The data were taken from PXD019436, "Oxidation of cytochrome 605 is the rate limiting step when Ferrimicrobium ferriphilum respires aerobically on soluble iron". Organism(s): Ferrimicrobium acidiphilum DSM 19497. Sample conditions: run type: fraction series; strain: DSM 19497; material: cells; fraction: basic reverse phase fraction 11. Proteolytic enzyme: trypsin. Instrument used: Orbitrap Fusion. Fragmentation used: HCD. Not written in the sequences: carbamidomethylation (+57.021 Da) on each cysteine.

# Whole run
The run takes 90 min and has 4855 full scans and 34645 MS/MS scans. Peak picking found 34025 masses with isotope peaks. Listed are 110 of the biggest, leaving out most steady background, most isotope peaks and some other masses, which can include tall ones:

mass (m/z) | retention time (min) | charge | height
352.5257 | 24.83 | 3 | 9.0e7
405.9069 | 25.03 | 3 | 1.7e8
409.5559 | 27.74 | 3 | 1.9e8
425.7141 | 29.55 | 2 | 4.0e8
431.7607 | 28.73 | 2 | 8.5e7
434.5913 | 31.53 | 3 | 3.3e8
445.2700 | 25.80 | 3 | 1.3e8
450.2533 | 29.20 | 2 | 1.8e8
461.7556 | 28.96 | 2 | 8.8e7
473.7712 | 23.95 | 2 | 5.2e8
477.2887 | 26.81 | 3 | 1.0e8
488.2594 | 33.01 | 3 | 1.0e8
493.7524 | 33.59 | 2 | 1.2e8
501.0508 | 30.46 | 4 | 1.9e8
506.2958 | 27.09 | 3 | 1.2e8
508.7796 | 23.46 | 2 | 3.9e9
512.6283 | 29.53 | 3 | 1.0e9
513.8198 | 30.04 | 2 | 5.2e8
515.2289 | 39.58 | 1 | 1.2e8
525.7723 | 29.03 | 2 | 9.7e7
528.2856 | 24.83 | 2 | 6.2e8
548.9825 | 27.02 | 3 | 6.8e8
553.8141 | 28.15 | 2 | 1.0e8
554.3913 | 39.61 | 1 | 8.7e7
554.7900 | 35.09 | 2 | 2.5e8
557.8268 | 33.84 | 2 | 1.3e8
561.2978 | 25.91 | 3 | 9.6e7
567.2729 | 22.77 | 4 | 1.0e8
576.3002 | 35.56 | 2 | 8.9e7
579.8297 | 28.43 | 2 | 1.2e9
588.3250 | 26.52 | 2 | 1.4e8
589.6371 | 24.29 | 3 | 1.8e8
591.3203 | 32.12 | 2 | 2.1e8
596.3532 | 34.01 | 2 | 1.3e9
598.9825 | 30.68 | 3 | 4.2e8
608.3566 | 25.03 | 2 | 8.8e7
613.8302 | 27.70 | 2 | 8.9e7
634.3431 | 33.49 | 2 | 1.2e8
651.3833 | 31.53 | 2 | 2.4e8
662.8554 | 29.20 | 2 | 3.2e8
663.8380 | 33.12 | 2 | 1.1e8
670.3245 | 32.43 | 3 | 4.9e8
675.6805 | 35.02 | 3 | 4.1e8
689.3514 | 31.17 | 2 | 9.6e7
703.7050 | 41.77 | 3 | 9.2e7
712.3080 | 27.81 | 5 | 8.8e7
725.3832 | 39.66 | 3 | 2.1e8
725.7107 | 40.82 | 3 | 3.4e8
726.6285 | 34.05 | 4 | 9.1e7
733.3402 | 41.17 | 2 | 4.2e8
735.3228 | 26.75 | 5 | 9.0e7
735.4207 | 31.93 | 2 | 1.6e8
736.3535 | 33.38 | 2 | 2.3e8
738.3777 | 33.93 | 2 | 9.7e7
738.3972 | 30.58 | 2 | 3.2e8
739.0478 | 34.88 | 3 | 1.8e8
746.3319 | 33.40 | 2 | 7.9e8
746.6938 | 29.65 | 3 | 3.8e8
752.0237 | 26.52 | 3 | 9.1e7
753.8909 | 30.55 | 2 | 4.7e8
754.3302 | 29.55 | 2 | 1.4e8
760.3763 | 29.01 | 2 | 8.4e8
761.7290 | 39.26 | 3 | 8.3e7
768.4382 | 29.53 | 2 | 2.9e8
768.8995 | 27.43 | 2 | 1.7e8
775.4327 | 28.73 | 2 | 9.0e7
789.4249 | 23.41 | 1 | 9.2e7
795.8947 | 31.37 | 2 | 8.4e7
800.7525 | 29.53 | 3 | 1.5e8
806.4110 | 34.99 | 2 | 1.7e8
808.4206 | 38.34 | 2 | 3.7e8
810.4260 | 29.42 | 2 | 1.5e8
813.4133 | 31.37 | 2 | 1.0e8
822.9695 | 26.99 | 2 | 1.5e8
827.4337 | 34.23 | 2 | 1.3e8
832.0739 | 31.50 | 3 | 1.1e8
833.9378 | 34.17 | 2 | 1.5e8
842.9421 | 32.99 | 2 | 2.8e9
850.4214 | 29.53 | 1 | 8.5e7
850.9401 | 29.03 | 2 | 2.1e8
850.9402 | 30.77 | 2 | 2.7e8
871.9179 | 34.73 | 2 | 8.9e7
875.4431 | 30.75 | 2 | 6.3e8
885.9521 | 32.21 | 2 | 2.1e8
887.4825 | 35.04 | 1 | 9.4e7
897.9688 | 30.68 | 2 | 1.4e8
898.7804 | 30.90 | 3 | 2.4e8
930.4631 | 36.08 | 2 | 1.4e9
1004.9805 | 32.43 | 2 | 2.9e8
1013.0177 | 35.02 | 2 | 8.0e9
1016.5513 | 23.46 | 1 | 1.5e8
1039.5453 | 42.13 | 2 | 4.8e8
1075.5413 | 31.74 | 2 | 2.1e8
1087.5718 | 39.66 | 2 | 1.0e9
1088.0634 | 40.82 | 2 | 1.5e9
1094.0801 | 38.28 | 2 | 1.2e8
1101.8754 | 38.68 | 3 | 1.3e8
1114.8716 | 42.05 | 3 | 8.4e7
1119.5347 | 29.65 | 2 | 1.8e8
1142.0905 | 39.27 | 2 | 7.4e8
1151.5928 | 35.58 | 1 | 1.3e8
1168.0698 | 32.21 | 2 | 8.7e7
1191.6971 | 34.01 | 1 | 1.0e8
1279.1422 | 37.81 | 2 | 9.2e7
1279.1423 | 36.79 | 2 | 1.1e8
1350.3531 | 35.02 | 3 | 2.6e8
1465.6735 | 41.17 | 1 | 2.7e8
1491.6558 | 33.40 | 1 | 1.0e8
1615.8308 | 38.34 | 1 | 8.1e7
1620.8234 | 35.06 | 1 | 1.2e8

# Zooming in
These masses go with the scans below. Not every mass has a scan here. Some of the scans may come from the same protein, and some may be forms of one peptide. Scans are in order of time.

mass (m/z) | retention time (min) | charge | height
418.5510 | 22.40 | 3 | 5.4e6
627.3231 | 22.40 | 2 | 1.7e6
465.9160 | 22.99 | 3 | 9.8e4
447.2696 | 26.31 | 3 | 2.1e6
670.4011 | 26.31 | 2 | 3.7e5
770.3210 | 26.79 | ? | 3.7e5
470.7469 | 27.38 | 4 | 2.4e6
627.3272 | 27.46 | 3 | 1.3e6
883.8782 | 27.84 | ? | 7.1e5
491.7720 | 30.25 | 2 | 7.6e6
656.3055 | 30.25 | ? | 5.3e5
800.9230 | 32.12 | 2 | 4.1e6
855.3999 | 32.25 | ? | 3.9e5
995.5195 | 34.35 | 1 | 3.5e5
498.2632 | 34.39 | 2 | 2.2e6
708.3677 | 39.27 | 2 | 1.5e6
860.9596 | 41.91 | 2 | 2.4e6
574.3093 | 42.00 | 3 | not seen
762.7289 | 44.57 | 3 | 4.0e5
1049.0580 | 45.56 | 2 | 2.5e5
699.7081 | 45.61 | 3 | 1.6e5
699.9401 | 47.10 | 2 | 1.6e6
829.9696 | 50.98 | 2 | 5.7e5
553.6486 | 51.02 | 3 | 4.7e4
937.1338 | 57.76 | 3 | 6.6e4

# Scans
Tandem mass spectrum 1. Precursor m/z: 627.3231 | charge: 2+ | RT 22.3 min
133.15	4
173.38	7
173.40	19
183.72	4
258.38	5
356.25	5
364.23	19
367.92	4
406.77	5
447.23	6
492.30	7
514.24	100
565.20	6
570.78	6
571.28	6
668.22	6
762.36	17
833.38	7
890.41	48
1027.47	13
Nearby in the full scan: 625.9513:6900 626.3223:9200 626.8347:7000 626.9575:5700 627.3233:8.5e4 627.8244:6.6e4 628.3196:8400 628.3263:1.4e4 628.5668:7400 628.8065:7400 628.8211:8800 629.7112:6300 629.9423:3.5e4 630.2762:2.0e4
Annotation:
y5	447.23
y7	762.36
y8	833.38
y9	890.41
y10	1027.47
y10++	514.24
y11++	570.78
b3	364.23
b5	492.30
y11++ isotope	571.28
Likeliest peptide: LLHGAWEASGGR
Confidence in the match: 0.99
Protein: Transaldolase (tal, A0A0D8FYC5)

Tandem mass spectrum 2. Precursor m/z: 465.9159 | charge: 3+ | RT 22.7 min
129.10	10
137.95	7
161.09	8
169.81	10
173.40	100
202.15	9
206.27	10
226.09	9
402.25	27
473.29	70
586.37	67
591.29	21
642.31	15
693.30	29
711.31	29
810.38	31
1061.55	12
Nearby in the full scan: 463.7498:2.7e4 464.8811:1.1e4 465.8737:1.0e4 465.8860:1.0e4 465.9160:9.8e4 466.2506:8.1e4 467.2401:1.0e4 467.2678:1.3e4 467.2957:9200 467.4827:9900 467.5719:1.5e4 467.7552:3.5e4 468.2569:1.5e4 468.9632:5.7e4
Annotation:
y3	402.25
y4	473.29
y5	586.37
b7	711.31
b8	810.38
b7-H2O	693.30
Likeliest peptide: SNHEATAVLAINR
Confidence in the match: 0.90
Protein: 1,4-dihydroxy-2-naphthoyl-CoA synthase (menB2, A0A0D8FPT0)

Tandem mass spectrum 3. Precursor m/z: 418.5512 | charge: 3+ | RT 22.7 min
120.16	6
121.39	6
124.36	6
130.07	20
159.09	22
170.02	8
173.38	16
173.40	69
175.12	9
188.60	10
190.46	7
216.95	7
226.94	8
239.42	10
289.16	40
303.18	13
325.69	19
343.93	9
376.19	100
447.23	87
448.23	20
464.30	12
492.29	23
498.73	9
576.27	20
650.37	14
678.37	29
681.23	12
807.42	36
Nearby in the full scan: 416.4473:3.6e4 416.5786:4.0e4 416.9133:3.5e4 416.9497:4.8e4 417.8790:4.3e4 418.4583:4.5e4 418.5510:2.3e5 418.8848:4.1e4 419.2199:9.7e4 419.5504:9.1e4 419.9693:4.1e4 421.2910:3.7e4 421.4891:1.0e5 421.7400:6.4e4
Annotation:
y1	175.12
y3	289.16
y4	376.19
y4++	188.60
y5	447.23
y6	576.27
b5	492.29
b6	678.37
b7	807.42
a5	464.30
W immonium	159.09
Likeliest peptide: LLHGAWEASGGR
Confidence in the match: 0.99
Protein: Transaldolase (tal, A0A0D8FYC5)

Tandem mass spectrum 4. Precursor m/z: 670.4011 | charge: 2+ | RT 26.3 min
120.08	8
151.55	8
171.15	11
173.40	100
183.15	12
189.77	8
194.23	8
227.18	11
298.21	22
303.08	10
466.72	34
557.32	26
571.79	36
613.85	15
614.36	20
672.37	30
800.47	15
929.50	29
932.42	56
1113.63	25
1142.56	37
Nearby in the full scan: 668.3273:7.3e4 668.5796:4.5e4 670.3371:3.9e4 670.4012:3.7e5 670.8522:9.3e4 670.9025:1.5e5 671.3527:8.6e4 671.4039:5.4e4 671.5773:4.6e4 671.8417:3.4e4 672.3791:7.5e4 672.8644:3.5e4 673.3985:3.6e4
Annotation:
y6	672.37
y7	800.47
y8	929.50
y10	1113.63
y10++	557.32
y11++	613.85
b2	227.18
b3	298.21
y11++ isotope	614.36
Likeliest peptide: ILAIEKPELASR
Confidence in the match: 0.99
Protein: N5-carboxyaminoimidazole ribonucleotide mutase (purE, A0A0D8FWX7)

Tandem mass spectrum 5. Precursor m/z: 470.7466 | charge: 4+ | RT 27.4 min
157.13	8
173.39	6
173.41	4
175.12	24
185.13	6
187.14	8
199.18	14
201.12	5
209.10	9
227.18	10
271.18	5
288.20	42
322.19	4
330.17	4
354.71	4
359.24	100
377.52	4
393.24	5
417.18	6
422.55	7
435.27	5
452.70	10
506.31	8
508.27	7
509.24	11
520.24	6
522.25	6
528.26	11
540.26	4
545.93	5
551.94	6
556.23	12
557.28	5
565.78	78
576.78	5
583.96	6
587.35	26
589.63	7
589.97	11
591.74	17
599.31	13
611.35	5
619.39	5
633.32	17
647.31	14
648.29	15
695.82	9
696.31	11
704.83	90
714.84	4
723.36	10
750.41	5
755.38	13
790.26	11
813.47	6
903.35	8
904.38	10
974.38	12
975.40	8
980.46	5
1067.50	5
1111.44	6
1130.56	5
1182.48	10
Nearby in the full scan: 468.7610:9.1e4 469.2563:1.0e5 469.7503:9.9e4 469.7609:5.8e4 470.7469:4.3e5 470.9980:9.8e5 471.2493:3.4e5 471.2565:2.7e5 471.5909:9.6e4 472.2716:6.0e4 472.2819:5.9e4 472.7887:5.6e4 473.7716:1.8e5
Annotation:
y1	175.12
y2	288.20
y3	359.24
y5	587.35
y6	750.41
y8	980.46
y9	1067.50
y13++	723.36
y14+++	528.26
y15+++	551.94
y16+++	589.63
b2	227.18
b4	435.27
b5	506.31
b6	619.39
b8	813.47
b10++	508.27
b11	1130.56
b11++	565.78
b11+++	377.52
b12++	647.31
b13++	704.83
y2-NH3	271.18
y13-NH3++	714.84
b13-H2O++	695.82
a2	199.18
int(LA-CO)	157.13
int(LA)	185.13
int(AH)	209.10
int(LAH)	322.19
y16+++ isotope	589.97
Likeliest peptide: ILAHAIGHSDDYDLALR
Confidence in the match: 0.99
Protein: Transaldolase (tal, A0A0D8FYC5)

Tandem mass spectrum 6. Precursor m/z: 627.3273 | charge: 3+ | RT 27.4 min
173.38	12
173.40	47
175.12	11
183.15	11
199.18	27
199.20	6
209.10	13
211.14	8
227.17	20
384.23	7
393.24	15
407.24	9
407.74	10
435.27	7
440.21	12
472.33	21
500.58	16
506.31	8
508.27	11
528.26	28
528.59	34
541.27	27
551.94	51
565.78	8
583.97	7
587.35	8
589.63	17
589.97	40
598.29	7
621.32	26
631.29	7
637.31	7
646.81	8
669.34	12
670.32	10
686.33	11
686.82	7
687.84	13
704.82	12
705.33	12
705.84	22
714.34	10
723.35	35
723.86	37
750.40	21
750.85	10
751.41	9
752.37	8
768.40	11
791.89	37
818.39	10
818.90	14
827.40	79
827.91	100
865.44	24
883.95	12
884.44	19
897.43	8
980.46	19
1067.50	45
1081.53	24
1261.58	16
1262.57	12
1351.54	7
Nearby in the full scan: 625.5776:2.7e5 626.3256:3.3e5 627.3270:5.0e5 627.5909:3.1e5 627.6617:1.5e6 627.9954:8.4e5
Same neutral mass as scan 5, in a different charge state and at about the same time. Shared peaks include scan 5's y1, y5, y8, y9, y13++, y14+++, y15+++ and y16+++.
Annotation:
y1	175.12
y4	472.33
y5	587.35
y7	865.44
y8	980.46
y9	1067.50
y11	1261.58
y11++	631.29
y12++	687.84
y13++	723.35
y14++	791.89
y14+++	528.26
y15++	827.40
y15+++	551.94
y16++	883.95
y16+++	589.63
b2	227.17
b4	435.27
b5	506.31
b8++	407.24
b10++	508.27
b11++	565.78
b13++	704.82
y13-H2O++	714.34
y15-H2O++	818.39
y15-NH3++	818.90
b14-H2O++	752.37
a2	199.18
parent-H2O+++	621.32
int(AH)	209.10
y14+++ isotope	528.59
y13++ isotope	723.86
y15++ isotope	827.91
y16++ isotope	884.44
Likeliest peptide: ILAHAIGHSDDYDLALR
Confidence in the match: 0.99
Protein: Transaldolase (tal, A0A0D8FYC5)

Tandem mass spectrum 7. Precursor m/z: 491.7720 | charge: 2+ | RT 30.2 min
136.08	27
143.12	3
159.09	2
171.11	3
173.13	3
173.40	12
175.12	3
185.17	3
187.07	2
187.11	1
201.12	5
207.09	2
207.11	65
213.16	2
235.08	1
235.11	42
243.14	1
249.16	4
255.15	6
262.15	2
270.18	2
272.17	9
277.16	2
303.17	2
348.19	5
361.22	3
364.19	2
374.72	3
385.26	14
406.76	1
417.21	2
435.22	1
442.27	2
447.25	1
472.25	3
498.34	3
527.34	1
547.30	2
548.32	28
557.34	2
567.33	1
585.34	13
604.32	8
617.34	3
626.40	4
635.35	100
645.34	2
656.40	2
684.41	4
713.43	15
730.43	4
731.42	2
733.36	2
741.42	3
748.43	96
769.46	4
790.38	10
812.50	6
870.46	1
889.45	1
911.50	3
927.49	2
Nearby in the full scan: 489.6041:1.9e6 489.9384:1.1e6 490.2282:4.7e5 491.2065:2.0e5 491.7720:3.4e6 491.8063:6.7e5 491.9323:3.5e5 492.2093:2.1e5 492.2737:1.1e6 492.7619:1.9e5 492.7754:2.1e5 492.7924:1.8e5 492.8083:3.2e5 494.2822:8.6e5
Annotation:
y1	175.12
y2	272.17
y3	385.26
y4	548.32
y5	635.35
y6	748.43
y6++	374.72
y7	911.50
b2	235.11
b3	348.19
b4	435.22
y2-NH3	255.15
y5-H2O	617.34
y6-H2O	730.43
y7-H2O++	447.25
b4-H2O	417.21
a2	207.11
int(LS-CO)	173.13
int(LS)	201.12
int(YL-CO)	249.16
int(YL)	277.16
int(YLS)	364.19
Y immonium	136.08
Likeliest peptide: AYLSYLPR
Confidence in the match: 0.99
Protein: Methylmalonyl-CoA carboxyltransferase 12S subunit (FEAC_22110, A0A0D8FUT2)

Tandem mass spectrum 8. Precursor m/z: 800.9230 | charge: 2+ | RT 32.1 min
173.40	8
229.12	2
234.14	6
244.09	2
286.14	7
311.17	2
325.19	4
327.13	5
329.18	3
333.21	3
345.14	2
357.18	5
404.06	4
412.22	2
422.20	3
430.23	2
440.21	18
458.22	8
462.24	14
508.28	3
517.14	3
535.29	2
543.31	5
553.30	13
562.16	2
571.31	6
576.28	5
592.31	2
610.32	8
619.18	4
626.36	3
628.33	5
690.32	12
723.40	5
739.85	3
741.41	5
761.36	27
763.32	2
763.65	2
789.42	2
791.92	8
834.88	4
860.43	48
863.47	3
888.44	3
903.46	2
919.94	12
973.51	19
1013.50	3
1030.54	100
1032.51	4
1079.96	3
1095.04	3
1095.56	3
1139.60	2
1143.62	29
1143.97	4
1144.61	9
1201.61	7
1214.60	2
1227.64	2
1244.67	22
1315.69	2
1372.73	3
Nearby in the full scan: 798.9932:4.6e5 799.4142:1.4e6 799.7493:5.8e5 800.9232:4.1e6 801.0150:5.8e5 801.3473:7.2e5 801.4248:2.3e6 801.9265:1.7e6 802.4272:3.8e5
Annotation:
y2	234.14
y4	462.24
y5	576.28
y6	690.32
y7	761.36
y8	860.43
y9	973.51
y10	1030.54
y11	1143.62
y12	1244.67
y14	1372.73
b2	229.12
b3	286.14
b4	357.18
b5	458.22
b6	571.31
b7	628.33
b8	741.41
b12	1139.60
y8-NH3++	422.20
y12-NH3	1227.64
b5-H2O	440.21
b6-H2O	553.30
b7-H2O	610.32
b8-H2O	723.40
a4	329.18
a5	430.23
a6	543.31
parent-H2O++	791.92
int(DGA)	244.09
int(DGAT)	345.14
Likeliest peptide: LDGATIGIVANNPMSK
Confidence in the match: 0.99
Protein: Methylmalonyl-CoA carboxyltransferase 12S subunit (FEAC_22110, A0A0D8FUT2)

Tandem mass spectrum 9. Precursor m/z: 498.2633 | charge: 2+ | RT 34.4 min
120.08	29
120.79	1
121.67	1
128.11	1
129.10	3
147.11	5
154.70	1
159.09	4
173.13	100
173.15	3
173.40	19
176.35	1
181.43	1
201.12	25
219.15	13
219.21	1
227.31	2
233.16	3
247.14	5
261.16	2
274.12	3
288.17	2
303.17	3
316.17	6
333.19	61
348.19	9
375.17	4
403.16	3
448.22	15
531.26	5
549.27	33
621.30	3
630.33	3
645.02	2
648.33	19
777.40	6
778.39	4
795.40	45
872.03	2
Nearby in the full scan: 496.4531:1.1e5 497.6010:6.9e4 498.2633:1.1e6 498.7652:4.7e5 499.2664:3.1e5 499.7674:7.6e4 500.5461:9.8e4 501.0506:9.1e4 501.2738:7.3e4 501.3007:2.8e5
Annotation:
y1	147.11
y2	333.19
y3	448.22
y4	549.27
y5	648.33
y6	795.40
b2	201.12
b3	348.19
y1-H2O	129.10
y2-NH3	316.17
y4-H2O	531.26
y5-H2O	630.33
y6-H2O	777.40
a2	173.13
int(FV-CO)	219.15
int(FV)	247.14
int(TN(deam)W)	403.16
F immonium	120.08
W immonium	159.09
Likeliest peptide: SLFVTN(deam)WK
Confidence in the match: 0.99
Protein: Cytochrome bc1 complex Rieske iron-sulfur subunit (aioB, A0A0D8FXA0)

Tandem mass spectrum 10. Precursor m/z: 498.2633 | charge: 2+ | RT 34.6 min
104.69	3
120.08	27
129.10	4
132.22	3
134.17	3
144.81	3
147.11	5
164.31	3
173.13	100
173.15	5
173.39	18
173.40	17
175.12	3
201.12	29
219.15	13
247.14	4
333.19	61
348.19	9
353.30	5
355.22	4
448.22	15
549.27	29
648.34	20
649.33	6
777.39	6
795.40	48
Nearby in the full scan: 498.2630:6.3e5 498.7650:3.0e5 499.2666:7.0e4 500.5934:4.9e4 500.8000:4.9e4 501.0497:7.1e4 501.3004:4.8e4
Same precursor as scan 9 and at about the same time. The peaks in common include that scan's b2, b3, y1, y2, y3, y4, y5 and y6.
Annotation:
y1	147.11
y2	333.19
y3	448.22
y4	549.27
y5	648.34
y6	795.40
b2	201.12
b3	348.19
y1-H2O	129.10
y6-H2O	777.39
a2	173.13
int(FV-CO)	219.15
int(FV)	247.14
F immonium	120.08
Likeliest peptide: SLFVTN(deam)WK
Confidence in the match: 0.99
Protein: Cytochrome bc1 complex Rieske iron-sulfur subunit (aioB, A0A0D8FXA0)

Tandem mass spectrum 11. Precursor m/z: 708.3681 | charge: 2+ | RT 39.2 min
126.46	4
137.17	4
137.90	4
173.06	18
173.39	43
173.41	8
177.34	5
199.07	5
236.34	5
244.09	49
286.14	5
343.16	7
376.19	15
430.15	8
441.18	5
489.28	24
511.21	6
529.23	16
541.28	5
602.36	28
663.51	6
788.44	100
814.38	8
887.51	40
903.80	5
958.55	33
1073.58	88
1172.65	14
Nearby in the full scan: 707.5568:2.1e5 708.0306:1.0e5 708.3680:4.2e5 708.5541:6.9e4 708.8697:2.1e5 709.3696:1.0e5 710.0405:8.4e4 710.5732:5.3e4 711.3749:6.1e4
Annotation:
y3	376.19
y4	489.28
y5	602.36
y6	788.44
y7	887.51
y8	958.55
y9	1073.58
y10	1172.65
b2	173.06
b3	244.09
b4	343.16
b6	529.23
b8	814.38
b6-H2O	511.21
int(AVD)	286.14
Likeliest peptide: DGAVDAVWLLNSR
Confidence in the match: 0.99
Protein: Carbamoyl phosphate synthase large chain (carB, A0A0D8FSU5)

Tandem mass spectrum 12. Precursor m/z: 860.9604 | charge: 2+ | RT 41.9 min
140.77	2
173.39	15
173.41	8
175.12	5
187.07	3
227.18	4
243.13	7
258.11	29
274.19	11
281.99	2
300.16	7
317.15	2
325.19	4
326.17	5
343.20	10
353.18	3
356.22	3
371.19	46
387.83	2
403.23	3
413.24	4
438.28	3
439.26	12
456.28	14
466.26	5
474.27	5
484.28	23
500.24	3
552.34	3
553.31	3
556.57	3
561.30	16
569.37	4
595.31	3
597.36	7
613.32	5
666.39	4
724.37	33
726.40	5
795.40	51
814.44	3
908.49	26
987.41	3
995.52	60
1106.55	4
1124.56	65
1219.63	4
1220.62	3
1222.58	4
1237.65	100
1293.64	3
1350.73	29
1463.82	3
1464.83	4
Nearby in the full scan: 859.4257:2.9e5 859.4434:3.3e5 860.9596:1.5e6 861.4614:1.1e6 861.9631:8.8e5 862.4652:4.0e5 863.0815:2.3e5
Annotation:
y1	175.12
y2	274.19
y3	403.23
y4	474.27
y5	561.30
y6	724.37
y7	795.40
y8	908.49
y9	995.52
y10	1124.56
y11	1237.65
y12	1350.73
y13	1463.82
b3	258.11
b4	371.19
b5	484.28
b6	597.36
b7	726.40
y10-H2O	1106.55
y11-H2O	1219.63
y11-NH3	1220.62
b4-H2O	353.18
b5-H2O	466.26
a4	343.20
a5	456.28
a6	569.37
int(GE)	187.07
int(LI)	227.18
int(EL)	243.13
int(GEL)	300.16
int(ELI)	356.22
int(GELI)	413.24
y13 isotope	1464.83
Likeliest peptide: AGELILESLAYSAEVR
Confidence in the match: 0.99
Protein: Pup--protein ligase (pafA, A0A0D8FXC5)

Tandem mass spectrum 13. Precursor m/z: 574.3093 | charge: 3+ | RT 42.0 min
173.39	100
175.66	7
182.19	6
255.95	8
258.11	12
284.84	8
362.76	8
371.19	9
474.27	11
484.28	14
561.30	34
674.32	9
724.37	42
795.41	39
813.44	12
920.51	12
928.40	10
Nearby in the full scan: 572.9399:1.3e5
The same neutral mass as scan 12, in a different charge state and at about the same time. The peaks in common include scan 12's b3, b4, b5, y4, y5, y6 and y7.
Annotation:
y4	474.27
y5	561.30
y6	724.37
y7	795.41
b3	258.11
b4	371.19
b5	484.28
b8	813.44
Likeliest peptide: AGELILESLAYSAEVR
Confidence in the match: 0.99
Protein: Pup--protein ligase (pafA, A0A0D8FXC5)

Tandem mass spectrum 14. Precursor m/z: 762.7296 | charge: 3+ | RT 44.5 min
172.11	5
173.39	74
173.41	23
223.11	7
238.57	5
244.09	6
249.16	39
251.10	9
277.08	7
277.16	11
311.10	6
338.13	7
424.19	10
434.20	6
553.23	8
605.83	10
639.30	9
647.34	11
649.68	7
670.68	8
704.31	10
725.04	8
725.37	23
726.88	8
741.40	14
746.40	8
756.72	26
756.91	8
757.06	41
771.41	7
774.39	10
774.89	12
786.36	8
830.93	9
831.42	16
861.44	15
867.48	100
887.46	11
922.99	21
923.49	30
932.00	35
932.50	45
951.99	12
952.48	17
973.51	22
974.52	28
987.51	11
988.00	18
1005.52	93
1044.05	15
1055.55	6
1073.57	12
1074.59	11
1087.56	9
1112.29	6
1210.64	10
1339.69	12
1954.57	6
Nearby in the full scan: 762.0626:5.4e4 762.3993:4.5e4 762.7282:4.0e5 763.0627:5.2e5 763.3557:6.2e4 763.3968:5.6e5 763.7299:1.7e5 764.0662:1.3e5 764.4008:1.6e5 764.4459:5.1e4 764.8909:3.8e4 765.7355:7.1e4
Annotation:
y5	647.34
y6	746.40
y7	861.44
y8	974.52
y9	1073.57
y10	1210.64
y10++	605.83
y11	1339.69
y12++	726.88
y15++	867.48
y16++	932.00
y17++	1005.52
y17+++	670.68
y18+++	725.04
b2	277.16
b3	424.19
b4	553.23
y16-H2O++	922.99
y16-NH3++	923.49
y17-CH4SO++	973.51
a2	249.16
parent-CH4SO+++	741.40
parent-H2O+++	756.72
parent-NH3+++	757.06
int(M(ox)E)	277.08
int(YM(ox))	311.10
y16++ isotope	932.50
Likeliest peptide: LYM(ox)EPLALEHVLDVIETER
Confidence in the match: 0.99
Protein: Carbamoyl phosphate synthase large chain (carB, A0A0D8FSU5)

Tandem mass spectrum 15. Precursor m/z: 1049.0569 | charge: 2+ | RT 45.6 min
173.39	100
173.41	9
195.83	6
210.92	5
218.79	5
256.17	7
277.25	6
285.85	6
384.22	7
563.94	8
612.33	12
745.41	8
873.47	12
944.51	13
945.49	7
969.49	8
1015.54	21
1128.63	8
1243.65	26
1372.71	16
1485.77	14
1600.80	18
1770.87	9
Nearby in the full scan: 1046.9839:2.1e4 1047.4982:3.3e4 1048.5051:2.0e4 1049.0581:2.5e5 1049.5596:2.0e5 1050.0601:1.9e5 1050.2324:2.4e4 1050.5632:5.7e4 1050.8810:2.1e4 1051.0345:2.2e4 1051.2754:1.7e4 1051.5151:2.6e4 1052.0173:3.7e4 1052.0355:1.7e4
Annotation:
y7	745.41
y8	873.47
y9	944.51
y10	1015.54
y11	1128.63
y12	1243.65
y13	1372.71
y14	1485.77
y15	1600.80
b3	256.17
b5	384.22
b7	612.33
b10	969.49
Likeliest peptide: LAAAGLDLEDLAAQLQ(deam)VEGAK
Confidence in the match: 0.85
Alternative assignments: LAAAGLDLEDLAAQ(deam)LQVEGAK, probability 0.05
These differ only in where the modification sits.
Protein: Transaldolase (tal, A0A0D8FYC5)

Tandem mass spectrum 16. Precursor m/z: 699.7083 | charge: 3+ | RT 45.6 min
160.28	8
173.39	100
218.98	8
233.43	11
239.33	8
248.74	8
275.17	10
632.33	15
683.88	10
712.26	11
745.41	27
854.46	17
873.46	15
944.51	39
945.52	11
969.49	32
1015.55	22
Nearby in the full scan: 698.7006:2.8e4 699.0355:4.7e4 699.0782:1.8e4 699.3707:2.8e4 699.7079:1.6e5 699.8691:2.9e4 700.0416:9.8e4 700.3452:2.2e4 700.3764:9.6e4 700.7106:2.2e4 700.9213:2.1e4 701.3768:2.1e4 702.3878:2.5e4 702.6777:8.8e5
The same neutral mass as scan 15, in a different charge state and at about the same time. Recurring here: that scan's b10, y7, y8, y9 and y10.
Annotation:
y3	275.17
y6	632.33
y7	745.41
y8	873.46
y9	944.51
y10	1015.55
b9	854.46
b10	969.49
Likeliest peptide: LAAAGLDLEDLAAQLQ(deam)VEGAK
Confidence in the match: 0.85
Alternative assignments: something unlisted, probability 0.15
Protein: Transaldolase (tal, A0A0D8FYC5)

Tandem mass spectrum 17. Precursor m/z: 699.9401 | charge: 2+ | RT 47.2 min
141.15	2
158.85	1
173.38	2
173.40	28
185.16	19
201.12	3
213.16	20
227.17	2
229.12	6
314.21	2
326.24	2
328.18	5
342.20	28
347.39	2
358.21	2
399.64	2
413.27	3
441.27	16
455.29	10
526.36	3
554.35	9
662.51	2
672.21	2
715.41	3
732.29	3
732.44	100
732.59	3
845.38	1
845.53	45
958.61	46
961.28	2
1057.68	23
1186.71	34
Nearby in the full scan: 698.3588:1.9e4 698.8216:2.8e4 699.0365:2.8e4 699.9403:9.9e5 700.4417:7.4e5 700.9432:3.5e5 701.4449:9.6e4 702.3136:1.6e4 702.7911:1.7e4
Annotation:
y6	732.44
y7	845.53
y8	958.61
y9	1057.68
y10	1186.71
b2	213.16
b3	342.20
b4	441.27
b5	554.35
y6-NH3	715.41
a2	185.16
a3	314.21
a4	413.27
a5	526.36
int(VT)	201.12
int(LI)	227.17
int(VE)	229.12
int(VLI)	326.24
int(VEV)	328.18
int(IPF)	358.21
int(EVLI)	455.29
Likeliest peptide: LVEVLIPFLVTR
Confidence in the match: 0.90
Protein: Pup--protein ligase (pafA, A0A0D8FXC5)

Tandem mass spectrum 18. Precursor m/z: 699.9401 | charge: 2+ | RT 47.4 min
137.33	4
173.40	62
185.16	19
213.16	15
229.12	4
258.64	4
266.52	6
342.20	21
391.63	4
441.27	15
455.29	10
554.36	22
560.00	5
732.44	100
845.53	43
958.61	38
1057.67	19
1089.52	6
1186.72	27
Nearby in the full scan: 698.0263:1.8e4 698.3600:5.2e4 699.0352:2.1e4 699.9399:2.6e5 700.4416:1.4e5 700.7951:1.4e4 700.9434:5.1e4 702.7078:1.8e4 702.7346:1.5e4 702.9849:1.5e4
The same precursor as scan 17 and at about the same time. Recurring here: that scan's b3, b4, b5, y6, y7, y8, y9 and y10.
Annotation:
y6	732.44
y7	845.53
y8	958.61
y9	1057.67
y10	1186.72
b2	213.16
b3	342.20
b4	441.27
b5	554.36
a2	185.16
int(VE)	229.12
int(EVLI)	455.29
Likeliest peptide: LVEVLIPFLVTR
Confidence in the match: 0.90
Protein: Pup--protein ligase (pafA, A0A0D8FXC5)

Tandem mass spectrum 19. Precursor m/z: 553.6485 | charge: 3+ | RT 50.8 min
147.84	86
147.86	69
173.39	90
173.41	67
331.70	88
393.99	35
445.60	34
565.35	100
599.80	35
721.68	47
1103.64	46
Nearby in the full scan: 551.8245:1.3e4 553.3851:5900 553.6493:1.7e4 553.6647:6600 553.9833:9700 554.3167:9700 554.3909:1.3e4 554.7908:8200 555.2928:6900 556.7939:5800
Annotation:
y5	565.35
y6++	331.70
Likeliest peptide: FLLFELFSPPVPPR
Confidence in the match: 0.60
Alternative assignments: something unlisted, probability 0.40
Protein: Nucleotidyl transferase AbiEii toxin, Type IV TA system (FEAC_07680, A0A0D8FWN1), if the peptide is right

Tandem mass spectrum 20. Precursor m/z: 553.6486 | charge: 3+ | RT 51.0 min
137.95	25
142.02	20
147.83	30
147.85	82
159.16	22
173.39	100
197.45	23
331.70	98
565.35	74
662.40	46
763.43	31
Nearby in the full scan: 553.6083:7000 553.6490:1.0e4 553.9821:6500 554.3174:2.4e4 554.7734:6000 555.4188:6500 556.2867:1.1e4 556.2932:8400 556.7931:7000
Annotation:
y5	565.35
y6	662.40
y6++	331.70
b6	763.43
Likeliest peptide: FLLFELFSPPVPPR
Confidence in the match: 0.60
Alternative assignments: something unlisted, probability 0.40
Protein: Nucleotidyl transferase AbiEii toxin, Type IV TA system (FEAC_07680, A0A0D8FWN1), if the peptide is right

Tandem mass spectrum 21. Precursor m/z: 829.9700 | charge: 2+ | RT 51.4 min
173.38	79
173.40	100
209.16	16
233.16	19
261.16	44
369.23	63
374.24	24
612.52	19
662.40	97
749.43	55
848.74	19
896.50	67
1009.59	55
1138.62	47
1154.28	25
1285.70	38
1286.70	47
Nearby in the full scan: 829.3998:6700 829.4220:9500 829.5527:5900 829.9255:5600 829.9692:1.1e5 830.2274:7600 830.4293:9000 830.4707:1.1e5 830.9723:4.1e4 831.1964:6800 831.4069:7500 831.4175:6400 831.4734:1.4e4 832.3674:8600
Annotation:
y3	369.23
y6	662.40
y7	749.43
y8	896.50
y9	1009.59
y10	1138.62
y11	1285.70
b2	261.16
b3	374.24
a2	233.16
y11 isotope	1286.70
Likeliest peptide: FLLFELFSPPVPPR
Confidence in the match: 0.99
Protein: Nucleotidyl transferase AbiEii toxin, Type IV TA system (FEAC_07680, A0A0D8FWN1)

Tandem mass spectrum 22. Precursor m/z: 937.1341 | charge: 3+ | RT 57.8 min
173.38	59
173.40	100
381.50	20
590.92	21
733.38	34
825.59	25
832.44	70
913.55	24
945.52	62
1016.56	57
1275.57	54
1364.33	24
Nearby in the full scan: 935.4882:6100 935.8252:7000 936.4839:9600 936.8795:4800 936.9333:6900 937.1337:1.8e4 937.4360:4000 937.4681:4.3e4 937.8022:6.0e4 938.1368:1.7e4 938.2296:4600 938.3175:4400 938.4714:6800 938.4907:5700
Annotation:
y7	733.38
y8	832.44
y9	945.52
y10	1016.56
b12	1275.57
Likeliest peptide: FEAGGVLDPEEMIYELAIVDLTDAAK
Confidence in the match: 0.60
Alternative assignments: something unlisted, probability 0.40
Protein: Transaldolase (tal, A0A0D8FYC5), if the peptide is right

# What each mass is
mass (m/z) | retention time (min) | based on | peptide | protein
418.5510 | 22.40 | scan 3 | LLHGAWEASGGR | tal
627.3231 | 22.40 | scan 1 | LLHGAWEASGGR | tal
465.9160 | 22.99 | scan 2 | SNHEATAVLAINR | menB2
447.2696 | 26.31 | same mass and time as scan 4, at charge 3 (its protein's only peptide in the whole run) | ILAIEKPELASR | purE (rests on one peptide)
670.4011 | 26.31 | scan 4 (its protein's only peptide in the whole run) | ILAIEKPELASR | purE (rests on one peptide)
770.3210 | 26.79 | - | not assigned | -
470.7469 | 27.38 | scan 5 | ILAHAIGHSDDYDLALR | tal
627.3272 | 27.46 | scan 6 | ILAHAIGHSDDYDLALR | tal
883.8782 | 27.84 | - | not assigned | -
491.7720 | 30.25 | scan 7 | AYLSYLPR | Methylmalonyl-CoA carboxyltransferase 12S subunit (A0A0D8FUT2)
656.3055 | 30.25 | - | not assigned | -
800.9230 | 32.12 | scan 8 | LDGATIGIVANNPMSK | Methylmalonyl-CoA carboxyltransferase 12S subunit (A0A0D8FUT2)
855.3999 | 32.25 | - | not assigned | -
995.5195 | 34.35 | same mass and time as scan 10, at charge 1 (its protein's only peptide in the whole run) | SLFVTN(deam)WK | aioB (rests on one peptide)
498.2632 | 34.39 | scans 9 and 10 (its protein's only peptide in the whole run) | SLFVTN(deam)WK | aioB (rests on one peptide)
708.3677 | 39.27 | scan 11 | DGAVDAVWLLNSR | carB
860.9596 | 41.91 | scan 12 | AGELILESLAYSAEVR | pafA
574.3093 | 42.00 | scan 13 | AGELILESLAYSAEVR | pafA
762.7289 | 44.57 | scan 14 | LYM(ox)EPLALEHVLDVIETER | carB
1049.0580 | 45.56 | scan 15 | LAAAGLDLEDLAAQLQ(deam)VEGAK (site uncertain) | tal
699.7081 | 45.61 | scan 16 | LAAAGLDLEDLAAQLQ(deam)VEGAK | tal
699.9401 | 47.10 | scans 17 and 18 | LVEVLIPFLVTR | pafA
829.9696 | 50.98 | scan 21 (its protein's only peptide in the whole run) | FLLFELFSPPVPPR | Nucleotidyl transferase AbiEii toxin, Type IV TA system (A0A0D8FWN1) (rests on one peptide)
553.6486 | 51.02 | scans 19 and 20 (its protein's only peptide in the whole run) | FLLFELFSPPVPPR (uncertain) | Nucleotidyl transferase AbiEii toxin, Type IV TA system (A0A0D8FWN1), if the peptide is right (rests on one peptide)
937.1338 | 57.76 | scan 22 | FEAGGVLDPEEMIYELAIVDLTDAAK (uncertain) | tal, if the peptide is right

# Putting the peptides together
- Scans 1, 3, 5, 6, 15 and 16: 3 peptides of Transaldolase (tal, A0A0D8FYC5). These scans cover residues 47-63, 91-102 and 318-338 of its 357 residues. Scan 22 may belong here too.
- Scans 7 and 8: 2 peptides of Methylmalonyl-CoA carboxyltransferase 12S subunit (FEAC_22110, A0A0D8FUT2). These scans cover residues 233-240 and 304-319 of its 506 residues.
- Scans 11 and 14: 2 peptides of Carbamoyl phosphate synthase large chain (carB, A0A0D8FSU5). These scans cover residues 620-638 and 1024-1036 of its 1100 residues.
- Scans 12, 13, 17 and 18: 2 peptides of Pup--protein ligase (pafA, A0A0D8FXC5). These scans cover residues 87-102 and 143-154 of its 457 residues.